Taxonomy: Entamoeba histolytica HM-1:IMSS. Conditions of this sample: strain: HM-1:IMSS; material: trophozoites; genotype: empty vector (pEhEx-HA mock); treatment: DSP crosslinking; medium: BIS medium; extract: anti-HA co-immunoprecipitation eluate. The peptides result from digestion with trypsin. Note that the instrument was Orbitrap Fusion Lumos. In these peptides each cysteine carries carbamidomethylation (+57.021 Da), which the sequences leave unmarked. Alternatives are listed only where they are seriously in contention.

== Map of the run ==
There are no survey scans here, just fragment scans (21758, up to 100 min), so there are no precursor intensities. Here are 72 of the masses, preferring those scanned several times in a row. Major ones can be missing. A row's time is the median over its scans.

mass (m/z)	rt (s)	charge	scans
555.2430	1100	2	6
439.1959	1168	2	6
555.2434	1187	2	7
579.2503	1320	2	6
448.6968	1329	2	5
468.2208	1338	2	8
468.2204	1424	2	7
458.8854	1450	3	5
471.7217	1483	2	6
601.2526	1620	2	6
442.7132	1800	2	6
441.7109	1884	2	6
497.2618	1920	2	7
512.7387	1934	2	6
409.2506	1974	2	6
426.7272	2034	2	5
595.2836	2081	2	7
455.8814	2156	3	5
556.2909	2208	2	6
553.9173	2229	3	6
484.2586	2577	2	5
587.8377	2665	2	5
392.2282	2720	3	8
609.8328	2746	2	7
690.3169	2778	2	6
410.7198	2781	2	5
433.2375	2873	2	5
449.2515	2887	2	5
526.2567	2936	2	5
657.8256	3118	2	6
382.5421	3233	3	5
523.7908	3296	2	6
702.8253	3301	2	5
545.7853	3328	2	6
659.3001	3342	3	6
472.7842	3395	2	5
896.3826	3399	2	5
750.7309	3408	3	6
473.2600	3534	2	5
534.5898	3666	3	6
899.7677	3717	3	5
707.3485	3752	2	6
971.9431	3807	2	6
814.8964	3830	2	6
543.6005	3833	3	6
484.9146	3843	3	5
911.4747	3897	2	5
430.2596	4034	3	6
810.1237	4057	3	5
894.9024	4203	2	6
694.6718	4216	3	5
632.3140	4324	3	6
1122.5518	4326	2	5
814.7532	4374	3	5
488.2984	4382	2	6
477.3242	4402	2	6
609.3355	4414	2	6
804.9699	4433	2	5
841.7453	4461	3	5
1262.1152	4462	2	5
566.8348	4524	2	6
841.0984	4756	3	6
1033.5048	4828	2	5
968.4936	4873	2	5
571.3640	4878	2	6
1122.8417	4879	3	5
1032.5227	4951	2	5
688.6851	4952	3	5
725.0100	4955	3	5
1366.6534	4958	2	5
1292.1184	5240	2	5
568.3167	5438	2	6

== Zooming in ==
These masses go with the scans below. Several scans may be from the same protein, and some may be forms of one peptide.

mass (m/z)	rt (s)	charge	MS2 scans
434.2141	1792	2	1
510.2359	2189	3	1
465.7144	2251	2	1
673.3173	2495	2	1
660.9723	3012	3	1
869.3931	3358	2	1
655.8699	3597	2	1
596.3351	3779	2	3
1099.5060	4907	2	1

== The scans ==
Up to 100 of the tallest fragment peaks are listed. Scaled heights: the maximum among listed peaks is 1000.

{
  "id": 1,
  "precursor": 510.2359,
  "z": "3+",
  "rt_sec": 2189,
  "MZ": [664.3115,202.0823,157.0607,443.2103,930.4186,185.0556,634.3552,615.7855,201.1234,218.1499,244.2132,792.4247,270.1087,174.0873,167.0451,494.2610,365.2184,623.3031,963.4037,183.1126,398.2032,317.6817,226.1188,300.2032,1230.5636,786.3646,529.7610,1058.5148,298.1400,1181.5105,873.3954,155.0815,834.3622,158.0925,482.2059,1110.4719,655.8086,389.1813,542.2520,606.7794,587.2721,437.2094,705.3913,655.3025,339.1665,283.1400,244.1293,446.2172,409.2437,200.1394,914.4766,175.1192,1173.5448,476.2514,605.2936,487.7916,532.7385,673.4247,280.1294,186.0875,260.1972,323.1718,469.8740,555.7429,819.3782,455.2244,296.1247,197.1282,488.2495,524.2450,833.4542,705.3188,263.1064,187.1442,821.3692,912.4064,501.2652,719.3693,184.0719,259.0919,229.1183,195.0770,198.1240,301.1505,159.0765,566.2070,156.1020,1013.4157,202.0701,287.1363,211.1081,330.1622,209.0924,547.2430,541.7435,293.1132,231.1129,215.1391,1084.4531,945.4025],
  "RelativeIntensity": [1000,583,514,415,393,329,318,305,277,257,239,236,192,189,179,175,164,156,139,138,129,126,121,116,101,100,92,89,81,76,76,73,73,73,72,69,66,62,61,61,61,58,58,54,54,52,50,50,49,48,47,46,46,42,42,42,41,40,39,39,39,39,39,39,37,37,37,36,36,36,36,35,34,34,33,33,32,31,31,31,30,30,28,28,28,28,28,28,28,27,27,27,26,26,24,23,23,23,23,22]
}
Top hit: SNPGDKGSYEEFAK, probability 0.99
Protein: Flavodoxin-like domain-containing protein (EHI_198580, C4LWQ4)
Ion assignments: 155.0815 is internal-PG, 174.0873 is a2, 183.1126 is y3 2+, 184.0719 is b2-H2O, 185.0556 is b2-NH3, 200.1394 is y2-H2O, 201.1234 is y2-NH3, 202.0823 is b2, 218.1499 is y2, 244.1293 is internal-DK, 259.0919 is internal-EE, 270.1087 is internal-PGD, 293.1132 is internal-YE, 301.1505 is internal-GDK, 365.2184 is y3, 398.2032 is internal-PGDK, 443.2103 is y12 3+, 455.2244 is internal-PGDKG, 476.2514 is y4-H2O, 494.2610 is y4, 529.7610 is y9 2+, 587.2721 is y10 2+, 605.2936 is y5-H2O, 606.7794 is y11-H2O 2+, 615.7855 is y11 2+, 623.3031 is y5, 655.3025 is y12-H2O 2+, 655.8086 is y12-H2O 2+ iso1, 664.3115 is y12 2+, 786.3646 is y6, 873.3954 is y7, 912.4064 is y8-H2O, 930.4186 is y8, 1058.5148 is y9, 1173.5448 is y10, 1230.5636 is y11
Another precursor seems to contribute: EVSAPQYVK (2+, m/z 510.77): 229.1183 is b2, 409.2437 is y3, 634.3552 is y5, 705.3913 is y6, 792.4247 is y7

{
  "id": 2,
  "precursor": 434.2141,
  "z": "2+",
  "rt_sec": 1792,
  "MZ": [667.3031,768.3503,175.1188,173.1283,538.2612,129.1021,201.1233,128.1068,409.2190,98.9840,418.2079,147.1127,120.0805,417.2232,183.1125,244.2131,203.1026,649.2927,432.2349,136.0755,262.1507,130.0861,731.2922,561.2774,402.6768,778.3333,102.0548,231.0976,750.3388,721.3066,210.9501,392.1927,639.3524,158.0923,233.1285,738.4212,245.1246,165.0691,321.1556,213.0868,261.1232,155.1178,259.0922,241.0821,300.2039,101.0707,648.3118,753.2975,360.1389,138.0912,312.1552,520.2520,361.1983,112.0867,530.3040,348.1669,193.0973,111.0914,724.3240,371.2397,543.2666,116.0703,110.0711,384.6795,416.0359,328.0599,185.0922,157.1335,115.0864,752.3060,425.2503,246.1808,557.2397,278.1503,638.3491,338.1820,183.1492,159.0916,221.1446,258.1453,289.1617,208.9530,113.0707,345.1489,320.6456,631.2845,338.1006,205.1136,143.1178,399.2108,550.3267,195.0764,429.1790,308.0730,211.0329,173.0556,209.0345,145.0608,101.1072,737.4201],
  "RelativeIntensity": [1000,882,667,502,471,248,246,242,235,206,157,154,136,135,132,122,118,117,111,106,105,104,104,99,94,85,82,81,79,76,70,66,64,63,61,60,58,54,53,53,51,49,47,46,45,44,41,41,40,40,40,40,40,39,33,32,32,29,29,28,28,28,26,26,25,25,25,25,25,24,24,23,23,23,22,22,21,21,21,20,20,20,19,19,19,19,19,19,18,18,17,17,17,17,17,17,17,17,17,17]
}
Top hit: VTEEFSR, probability 0.99
Protein: Flavodoxin-like domain-containing protein (EHI_198580, C4LWQ4)
Ion assignments: 102.0548 is E immonium, 112.0867 is R-NH3 immonium, 120.0805 is F immonium, 158.0923 is y1-NH3, 173.1283 is a2, 175.1188 is y1, 183.1125 is b2-H2O, 201.1233 is b2, 203.1026 is internal-TE-CO, 213.0868 is internal-TE-H2O, 231.0976 is internal-TE, 241.0821 is internal-EE-H2O, 245.1246 is y2-NH3, 259.0922 is internal-EE, 261.1232 is y4-NH3 2+, 262.1507 is y2, 312.1552 is b3-H2O, 360.1389 is internal-TEE, 384.6795 is y6 2+, 392.1927 is y3-NH3, 409.2190 is y3, 520.2520 is y4-H2O, 538.2612 is y4, 649.2927 is y5-H2O, 667.3031 is y5, 750.3388 is y6-H2O, 768.3503 is y6

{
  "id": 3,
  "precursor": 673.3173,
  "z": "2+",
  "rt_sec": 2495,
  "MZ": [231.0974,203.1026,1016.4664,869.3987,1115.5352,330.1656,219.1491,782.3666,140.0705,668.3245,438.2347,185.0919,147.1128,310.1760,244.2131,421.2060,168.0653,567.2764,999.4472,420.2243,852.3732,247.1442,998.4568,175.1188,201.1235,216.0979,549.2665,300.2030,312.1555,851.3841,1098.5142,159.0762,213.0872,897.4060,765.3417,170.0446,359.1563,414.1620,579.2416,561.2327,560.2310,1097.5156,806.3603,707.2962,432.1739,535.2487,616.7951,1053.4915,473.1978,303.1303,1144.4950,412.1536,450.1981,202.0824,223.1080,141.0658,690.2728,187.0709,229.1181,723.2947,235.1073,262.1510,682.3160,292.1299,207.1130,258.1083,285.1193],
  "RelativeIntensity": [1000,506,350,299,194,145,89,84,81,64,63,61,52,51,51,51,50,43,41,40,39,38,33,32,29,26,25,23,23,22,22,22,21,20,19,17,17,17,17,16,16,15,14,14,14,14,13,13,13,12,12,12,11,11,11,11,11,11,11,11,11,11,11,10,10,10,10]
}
Top hit: TEVFSNTEQYK, probability 0.99
Protein: Flavodoxin-like domain-containing protein (EHI_198580, C4LWQ4)
Ion assignments: 147.1128 is y1, 201.1235 is internal-EV-CO, 202.0824 is internal-SN, 203.1026 is a2, 207.1130 is internal-FS-CO, 213.0872 is b2-H2O, 216.0979 is internal-NT, 219.1491 is internal-VF-CO, 229.1181 is internal-EV, 231.0974 is b2, 235.1073 is internal-FS, 247.1442 is internal-VF, 258.1083 is internal-EQ, 285.1193 is internal-SNT-H2O, 292.1299 is internal-QY, 303.1303 is internal-SNT, 310.1760 is y2, 312.1555 is b3-H2O, 330.1656 is b3, 359.1563 is internal-TEQ, 420.2243 is y3-H2O, 421.2060 is y3-NH3, 432.1739 is internal-SNTE, 438.2347 is y3, 450.1981 is internal-FSNT, 473.1978 is internal-NTEQ, 549.2665 is y4-H2O, 567.2764 is y4, 668.3245 is y5, 765.3417 is y6-NH3, 782.3666 is y6, 851.3841 is y7-H2O, 852.3732 is y7-NH3, 869.3987 is y7, 998.4568 is y8-H2O, 999.4472 is y8-NH3, 1016.4664 is y8, 1097.5156 is y9-H2O, 1098.5142 is y9-NH3, 1115.5352 is y9

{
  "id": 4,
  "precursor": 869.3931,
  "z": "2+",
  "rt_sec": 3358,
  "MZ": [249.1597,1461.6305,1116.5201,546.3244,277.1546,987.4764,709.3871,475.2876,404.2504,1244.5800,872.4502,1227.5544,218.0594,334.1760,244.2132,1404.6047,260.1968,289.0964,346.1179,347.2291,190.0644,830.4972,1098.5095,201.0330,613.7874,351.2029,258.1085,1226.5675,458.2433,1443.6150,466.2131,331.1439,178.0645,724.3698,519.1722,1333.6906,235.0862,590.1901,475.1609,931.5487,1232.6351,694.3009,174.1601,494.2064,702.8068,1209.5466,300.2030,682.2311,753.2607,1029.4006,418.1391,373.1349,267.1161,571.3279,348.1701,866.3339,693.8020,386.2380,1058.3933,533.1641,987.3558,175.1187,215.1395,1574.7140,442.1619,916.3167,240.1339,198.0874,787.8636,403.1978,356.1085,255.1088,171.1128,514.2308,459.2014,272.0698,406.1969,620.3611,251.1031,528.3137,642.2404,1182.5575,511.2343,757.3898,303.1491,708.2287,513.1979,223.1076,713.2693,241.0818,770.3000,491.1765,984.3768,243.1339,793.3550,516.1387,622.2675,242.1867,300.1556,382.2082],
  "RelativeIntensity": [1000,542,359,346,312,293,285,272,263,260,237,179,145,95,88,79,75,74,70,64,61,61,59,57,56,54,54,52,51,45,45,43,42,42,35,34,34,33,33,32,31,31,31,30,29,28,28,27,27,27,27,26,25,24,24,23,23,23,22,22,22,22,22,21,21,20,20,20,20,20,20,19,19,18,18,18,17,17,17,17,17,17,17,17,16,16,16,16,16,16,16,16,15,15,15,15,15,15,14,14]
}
Top hit: YLGCQEDYYAAGSLK, probability 0.99
Protein: Flavodoxin-like domain-containing protein (EHI_198580, C4LWQ4)
Ion assignments: 171.1128 is internal-LG, 190.0644 is internal-GC-CO, 218.0594 is internal-GC, 242.1867 is y2-H2O, 249.1597 is a2, 258.1085 is internal-QE, 260.1968 is y2, 277.1546 is b2, 289.0964 is internal-CQ, 331.1439 is internal-LGC, 334.1760 is b3, 346.1179 is internal-GCQ, 347.2291 is y3, 373.1349 is internal-QED, 386.2380 is y4-H2O, 404.2504 is y4, 418.1391 is internal-CQE, 442.1619 is internal-DYY, 459.2014 is internal-LGCQ, 466.2131 is a4, 475.1609 is internal-GCQE, 475.2876 is y5, 494.2064 is b4, 513.1979 is internal-DYYA, 528.3137 is y6-H2O, 533.1641 is internal-CQED, 546.3244 is y6, 613.7874 is y11-H2O 2+, 622.2675 is b5, 693.8020 is y12-H2O 2+, 694.3009 is y12-NH3 2+, 702.8068 is y12 2+, 709.3871 is y7, 787.8636 is y14 2+, 866.3339 is b7, 872.4502 is y8, 987.4764 is y9, 1029.4006 is b8, 1098.5095 is y10-H2O, 1116.5201 is y10, 1226.5675 is y11-H2O, 1227.5544 is y11-NH3, 1244.5800 is y11, 1404.6047 is y12, 1443.6150 is y13-H2O, 1461.6305 is y13, 1574.7140 is y14

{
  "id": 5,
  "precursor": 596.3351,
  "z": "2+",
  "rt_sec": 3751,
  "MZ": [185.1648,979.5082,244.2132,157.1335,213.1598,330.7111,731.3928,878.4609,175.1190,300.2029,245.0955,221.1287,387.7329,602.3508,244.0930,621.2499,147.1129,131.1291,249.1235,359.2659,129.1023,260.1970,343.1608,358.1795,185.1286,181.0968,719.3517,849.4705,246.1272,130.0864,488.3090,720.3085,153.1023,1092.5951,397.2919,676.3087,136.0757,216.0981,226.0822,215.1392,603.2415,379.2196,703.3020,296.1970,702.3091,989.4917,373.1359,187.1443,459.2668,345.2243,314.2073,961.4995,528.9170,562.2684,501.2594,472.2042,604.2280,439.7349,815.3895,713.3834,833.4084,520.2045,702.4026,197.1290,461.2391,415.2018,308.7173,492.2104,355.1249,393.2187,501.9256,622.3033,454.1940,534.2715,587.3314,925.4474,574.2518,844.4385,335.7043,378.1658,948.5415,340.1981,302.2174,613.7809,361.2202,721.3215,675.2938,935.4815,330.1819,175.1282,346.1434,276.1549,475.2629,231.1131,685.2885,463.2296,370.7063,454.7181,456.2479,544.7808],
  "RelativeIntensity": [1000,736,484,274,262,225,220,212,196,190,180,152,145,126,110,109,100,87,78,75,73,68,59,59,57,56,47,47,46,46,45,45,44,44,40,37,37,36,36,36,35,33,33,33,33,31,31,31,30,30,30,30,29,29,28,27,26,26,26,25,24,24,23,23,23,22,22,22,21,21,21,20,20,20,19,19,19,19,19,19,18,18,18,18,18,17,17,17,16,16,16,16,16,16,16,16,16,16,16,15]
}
Top hit: VITFENEVLK, probability 0.99
Protein: Flavodoxin-like domain-containing protein (EHI_198580, C4LWQ4)
Ion assignments: 129.1023 is y1-H2O, 130.0864 is y1-NH3, 147.1129 is y1, 185.1648 is a2, 187.1443 is internal-IT-CO, 197.1290 is internal-IT-H2O, 213.1598 is b2, 215.1392 is internal-IT, 216.0981 is internal-EN-CO, 221.1287 is internal-TF-CO, 226.0822 is internal-EN-H2O, 231.1131 is internal-TF-H2O, 244.0930 is internal-EN, 249.1235 is internal-TF, 260.1970 is y2, 296.1970 is b3-H2O, 314.2073 is b3, 343.1608 is internal-NEV, 355.1249 is internal-ENE-H2O, 359.2659 is y3, 373.1359 is internal-ENE, 378.1658 is internal-TFE, 439.7349 is y7 2+, 456.2479 is internal-NEVL, 472.2042 is internal-ENEV, 488.3090 is y4, 492.2104 is internal-TFEN, 520.2045 is internal-FENE, 587.3314 is precursor-H2O 2+, 602.3508 is y5, 713.3834 is y6-H2O, 731.3928 is y6, 815.3895 is b7-H2O, 833.4084 is b7, 878.4609 is y7, 961.4995 is y8-H2O, 979.5082 is y8, 1092.5951 is y9

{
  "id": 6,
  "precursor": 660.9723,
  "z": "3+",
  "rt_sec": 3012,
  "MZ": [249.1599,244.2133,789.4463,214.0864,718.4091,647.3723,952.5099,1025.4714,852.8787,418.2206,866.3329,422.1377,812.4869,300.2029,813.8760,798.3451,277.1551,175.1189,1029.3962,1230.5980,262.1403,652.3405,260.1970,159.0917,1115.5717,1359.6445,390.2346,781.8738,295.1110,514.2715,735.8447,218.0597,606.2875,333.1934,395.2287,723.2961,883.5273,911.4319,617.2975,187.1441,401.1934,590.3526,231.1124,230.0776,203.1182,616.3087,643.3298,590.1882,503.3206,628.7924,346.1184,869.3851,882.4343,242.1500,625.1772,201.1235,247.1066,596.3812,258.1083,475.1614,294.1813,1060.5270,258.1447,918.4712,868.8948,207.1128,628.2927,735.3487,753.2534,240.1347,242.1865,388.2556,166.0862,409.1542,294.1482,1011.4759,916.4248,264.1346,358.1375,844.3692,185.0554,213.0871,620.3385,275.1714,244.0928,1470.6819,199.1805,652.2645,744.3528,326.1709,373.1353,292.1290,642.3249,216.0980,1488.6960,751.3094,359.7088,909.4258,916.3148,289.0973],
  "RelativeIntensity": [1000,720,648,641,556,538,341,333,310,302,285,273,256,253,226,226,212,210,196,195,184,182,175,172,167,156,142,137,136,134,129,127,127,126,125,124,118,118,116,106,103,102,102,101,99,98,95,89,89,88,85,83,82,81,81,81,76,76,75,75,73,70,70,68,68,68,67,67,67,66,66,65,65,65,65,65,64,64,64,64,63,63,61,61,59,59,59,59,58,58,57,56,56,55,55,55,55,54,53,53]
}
Relative to scan 4, the neutral mass is about 243.12 Da heavier. Shared peaks include scan 4's b2, b7 and b8. Moved by the same mass: scan 4's y2 to 503.3206 (y4 here), y3 to 590.3526 (y5 here), y4 to 647.3723 (y6 here), y5 to 718.4091 (y7 here), y6 to 789.4463 (y8 here).
Top hit: YLGCQEDYYAAGSLKDK, probability 0.99
Protein: Flavodoxin-like domain-containing protein (EHI_198580, C4LWQ4)
Ion assignments: 216.0980 is internal-AGS, 240.1347 is internal-GSL-H2O, 249.1599 is a2, 258.1447 is internal-GSL, 262.1403 is y2, 277.1551 is b2, 346.1184 is internal-GCQ, 359.7088 is y7 2+, 373.1353 is internal-QED, 390.2346 is y3, 395.2287 is y8 2+, 475.1614 is internal-GCQE, 503.3206 is y4, 590.3526 is y5, 647.3723 is y6, 718.4091 is y7, 735.3487 is y13-H2O 2+, 735.8447 is y13-NH3 2+, 744.3528 is y13 2+, 751.3094 is b6, 789.4463 is y8, 844.3692 is y15-NH3 2+, 852.8787 is y15 2+, 866.3329 is b7, 909.4258 is y16 2+, 952.5099 is y9, 1029.3962 is b8, 1115.5717 is y10, 1230.5980 is y11, 1359.6445 is y12, 1470.6819 is y13-NH3

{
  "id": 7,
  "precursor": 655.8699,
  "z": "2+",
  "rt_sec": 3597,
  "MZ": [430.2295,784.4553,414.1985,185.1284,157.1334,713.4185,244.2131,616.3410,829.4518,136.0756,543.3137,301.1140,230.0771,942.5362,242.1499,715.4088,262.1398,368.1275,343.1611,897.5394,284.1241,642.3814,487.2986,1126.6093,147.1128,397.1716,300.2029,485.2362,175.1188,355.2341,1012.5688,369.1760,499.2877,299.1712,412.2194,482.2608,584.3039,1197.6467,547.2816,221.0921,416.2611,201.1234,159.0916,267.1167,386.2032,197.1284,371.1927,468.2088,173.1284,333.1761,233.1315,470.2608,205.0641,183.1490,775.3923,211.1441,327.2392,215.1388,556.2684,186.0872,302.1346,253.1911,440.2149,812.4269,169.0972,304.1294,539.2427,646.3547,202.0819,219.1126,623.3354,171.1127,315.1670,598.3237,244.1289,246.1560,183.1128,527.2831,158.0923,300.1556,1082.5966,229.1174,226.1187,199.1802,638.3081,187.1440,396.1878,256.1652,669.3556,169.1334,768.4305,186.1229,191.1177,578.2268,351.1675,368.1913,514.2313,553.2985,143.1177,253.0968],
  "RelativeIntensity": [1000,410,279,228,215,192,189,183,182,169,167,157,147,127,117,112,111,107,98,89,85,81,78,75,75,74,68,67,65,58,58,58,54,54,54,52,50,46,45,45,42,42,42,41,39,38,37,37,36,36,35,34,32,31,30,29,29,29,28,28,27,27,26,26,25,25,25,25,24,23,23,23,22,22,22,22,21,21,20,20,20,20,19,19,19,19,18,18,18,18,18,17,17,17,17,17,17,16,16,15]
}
Top hit: IANDIAAVIPADK, probability 0.99
Protein: Flavodoxin-like domain-containing protein (EHI_198580, C4LWQ4)
Ion assignments: 143.1177 is internal-AV-CO, 147.1128 is y1, 157.1334 is a2, 158.0923 is internal-AN-CO, 169.0972 is internal-PA, 171.1127 is internal-AV, 183.1490 is internal-IP-CO, 185.1284 is b2, 186.0872 is internal-AN, 201.1234 is internal-DI-CO, 202.0819 is internal-ND-CO, 211.1441 is internal-IP, 229.1174 is internal-DI, 230.0771 is internal-ND, 242.1499 is internal-AAV, 244.1289 is y2-H2O, 256.1652 is internal-IAA, 262.1398 is y2, 284.1241 is internal-PAD, 299.1712 is b3, 300.1556 is internal-DIA, 301.1140 is internal-AND, 315.1670 is y3-H2O, 333.1761 is y3, 343.1611 is internal-NDI, 355.2341 is internal-IAAV, 371.1927 is internal-DIAA, 386.2032 is a4, 396.1878 is b4-H2O, 397.1716 is b4-NH3, 412.2194 is y4-H2O, 414.1985 is b4, 430.2295 is y4, 499.2877 is a5, 527.2831 is b5, 543.3137 is y5, 598.3237 is b6, 642.3814 is y6, 669.3556 is b7, 713.4185 is y7, 768.4305 is b8, 784.4553 is y8, 897.5394 is y9, 1012.5688 is y10, 1126.6093 is y11, 1197.6467 is y12
Another precursor seems to contribute: YGM[Oxidation]LNVEAGIAR (2+, m/z 655.33): 175.1188 is y1, 221.0921 is b2, 246.1560 is y2, 368.1275 is b3, 416.2611 is y4, 487.2986 is y5, 616.3410 is y6, 715.4088 is y7, 829.4518 is y8, 942.5362 is y9

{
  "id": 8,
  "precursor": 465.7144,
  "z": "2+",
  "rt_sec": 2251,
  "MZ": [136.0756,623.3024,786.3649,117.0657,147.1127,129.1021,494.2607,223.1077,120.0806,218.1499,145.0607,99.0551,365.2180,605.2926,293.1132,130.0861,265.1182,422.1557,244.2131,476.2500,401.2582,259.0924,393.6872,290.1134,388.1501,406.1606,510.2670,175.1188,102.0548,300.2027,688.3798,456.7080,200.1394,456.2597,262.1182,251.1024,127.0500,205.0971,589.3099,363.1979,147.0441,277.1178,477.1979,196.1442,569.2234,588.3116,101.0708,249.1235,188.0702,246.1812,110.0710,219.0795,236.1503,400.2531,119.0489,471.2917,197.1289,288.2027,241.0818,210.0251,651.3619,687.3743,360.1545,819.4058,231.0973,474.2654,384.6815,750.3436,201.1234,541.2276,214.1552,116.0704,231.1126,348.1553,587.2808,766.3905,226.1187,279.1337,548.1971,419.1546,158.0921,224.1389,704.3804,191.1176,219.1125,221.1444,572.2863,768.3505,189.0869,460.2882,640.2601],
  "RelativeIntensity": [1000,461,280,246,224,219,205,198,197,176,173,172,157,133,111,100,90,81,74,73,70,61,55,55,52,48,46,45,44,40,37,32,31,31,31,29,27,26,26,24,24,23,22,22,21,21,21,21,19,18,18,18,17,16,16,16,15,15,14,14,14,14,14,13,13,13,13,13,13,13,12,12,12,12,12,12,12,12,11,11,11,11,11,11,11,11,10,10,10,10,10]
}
Relative to scan 1, this peptide measures about 598.27 Da lighter. Recurring here: that scan's y2, y3, y4, y5 and y6.
Top hit: GSYEEFAK, probability 0.99
Protein: Flavodoxin-like domain-containing protein (EHI_198580, C4LWQ4)
Ion assignments: 102.0548 is E immonium, 117.0657 is a2, 120.0806 is F immonium, 127.0500 is b2-H2O, 129.1021 is y1-H2O, 130.0861 is y1-NH3, 136.0756 is Y immonium, 145.0607 is b2, 147.1127 is y1, 191.1176 is internal-FA-CO, 200.1394 is y2-H2O, 201.1234 is y2-NH3, 218.1499 is y2, 219.1125 is internal-FA, 223.1077 is internal-SY-CO, 231.0973 is internal-EE-CO, 241.0818 is internal-EE-H2O, 249.1235 is internal-EF-CO, 251.1024 is internal-SY, 259.0924 is internal-EE, 265.1182 is internal-YE-CO, 277.1178 is internal-EF, 290.1134 is b3-H2O, 293.1132 is internal-YE, 348.1553 is internal-EFA, 365.2180 is y3, 384.6815 is y6-H2O 2+, 388.1501 is internal-EEF-H2O, 393.6872 is y6 2+, 406.1606 is internal-EEF, 419.1546 is b4-H2O, 422.1557 is internal-YEE, 456.7080 is precursor-H2O 2+, 476.2500 is y4-H2O, 477.1979 is internal-EEFA, 494.2607 is y4, 548.1971 is b5-H2O, 569.2234 is internal-YEEF, 605.2926 is y5-H2O, 623.3024 is y5, 768.3505 is y6-H2O, 786.3649 is y6

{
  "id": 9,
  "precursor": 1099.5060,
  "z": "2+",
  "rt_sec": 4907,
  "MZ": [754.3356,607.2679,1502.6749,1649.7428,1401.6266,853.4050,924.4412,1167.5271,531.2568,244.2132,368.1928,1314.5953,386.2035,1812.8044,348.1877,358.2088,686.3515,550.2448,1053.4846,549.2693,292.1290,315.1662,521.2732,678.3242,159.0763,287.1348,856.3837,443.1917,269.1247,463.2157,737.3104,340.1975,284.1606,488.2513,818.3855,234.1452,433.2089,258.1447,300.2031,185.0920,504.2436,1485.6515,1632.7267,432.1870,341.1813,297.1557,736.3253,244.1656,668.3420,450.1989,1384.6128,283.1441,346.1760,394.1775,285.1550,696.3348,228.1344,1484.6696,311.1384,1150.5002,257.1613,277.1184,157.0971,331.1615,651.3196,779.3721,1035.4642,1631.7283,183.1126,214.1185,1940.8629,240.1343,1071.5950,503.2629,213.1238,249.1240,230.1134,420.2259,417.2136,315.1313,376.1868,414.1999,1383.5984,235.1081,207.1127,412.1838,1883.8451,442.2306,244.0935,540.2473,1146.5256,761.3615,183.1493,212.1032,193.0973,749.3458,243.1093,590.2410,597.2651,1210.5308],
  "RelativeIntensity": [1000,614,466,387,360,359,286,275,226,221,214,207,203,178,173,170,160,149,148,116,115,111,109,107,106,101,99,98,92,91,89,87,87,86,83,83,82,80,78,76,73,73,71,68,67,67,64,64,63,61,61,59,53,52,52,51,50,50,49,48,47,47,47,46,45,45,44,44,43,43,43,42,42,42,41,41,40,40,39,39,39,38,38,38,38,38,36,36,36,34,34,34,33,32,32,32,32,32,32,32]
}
Top hit: TGVGAYFTSFNEAVFGSDNSK, probability 0.99
Protein: Flavodoxin-like domain-containing protein (EHI_198580, C4LWQ4)
Ion assignments: 157.0971 is internal-GV, 159.0763 is b2, 207.1127 is internal-AY-CO, 214.1185 is internal-GVG, 228.1344 is internal-VGA, 234.1452 is y2, 235.1081 is internal-AY, 240.1343 is b3-H2O, 244.0935 is internal-NE, 249.1240 is internal-FT, 258.1447 is b3, 283.1441 is internal-YF-CO, 285.1550 is internal-GVGA, 292.1290 is internal-GAY, 297.1557 is b4-H2O, 311.1384 is internal-YF, 315.1313 is internal-NEA, 315.1662 is b4, 331.1615 is y3-NH3, 348.1877 is y3, 358.2088 is a5, 368.1928 is b5-H2O, 386.2035 is b5, 394.1775 is internal-YFT-H2O, 412.1838 is internal-YFT, 414.1999 is internal-NEAV, 450.1989 is internal-TSFN, 463.2157 is y4, 521.2732 is a6, 531.2568 is b6-H2O, 549.2693 is b6, 550.2448 is y5, 590.2410 is y6-NH3, 607.2679 is y6, 668.3420 is a7, 678.3242 is b7-H2O, 696.3348 is b7, 736.3253 is y7-H2O, 737.3104 is y7-NH3, 754.3356 is y7, 779.3721 is b8-H2O, 853.4050 is y8, 924.4412 is y9, 1035.4642 is y10-H2O, 1053.4846 is y10, 1150.5002 is y11-NH3, 1167.5271 is y11, 1314.5953 is y12, 1384.6128 is y13-NH3, 1401.6266 is y13, 1484.6696 is y14-H2O, 1485.6515 is y14-NH3, 1502.6749 is y14, 1631.7283 is b16-NH3, 1632.7267 is y15-NH3, 1649.7428 is y15, 1812.8044 is y16, 1883.8451 is y17, 1940.8629 is y18

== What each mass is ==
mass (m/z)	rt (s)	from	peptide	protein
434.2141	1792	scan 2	VTEEFSR	Flavodoxin-like domain-containing protein (C4LWQ4)
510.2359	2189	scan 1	SNPGDKGSYEEFAK	Flavodoxin-like domain-containing protein (C4LWQ4)
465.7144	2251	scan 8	GSYEEFAK	Flavodoxin-like domain-containing protein (C4LWQ4)
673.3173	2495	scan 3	TEVFSNTEQYK	Flavodoxin-like domain-containing protein (C4LWQ4)
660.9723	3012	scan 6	YLGCQEDYYAAGSLKDK	Flavodoxin-like domain-containing protein (C4LWQ4)
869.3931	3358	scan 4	YLGCQEDYYAAGSLK	Flavodoxin-like domain-containing protein (C4LWQ4)
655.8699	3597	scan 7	IANDIAAVIPADK	Flavodoxin-like domain-containing protein (C4LWQ4)
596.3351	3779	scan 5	VITFENEVLK	Flavodoxin-like domain-containing protein (C4LWQ4)
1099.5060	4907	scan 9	TGVGAYFTSFNEAVFGSDNSK	Flavodoxin-like domain-containing protein (C4LWQ4)

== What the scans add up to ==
- Scans 1, 2, 3, 4, 5, 6, 7, 8 and 9: 9 peptides of Flavodoxin-like domain-containing protein (EHI_198580, C4LWQ4). These scans cover residues 23-35, 38-65, 69-79, 123-136 and 148-174 of its 202 residues.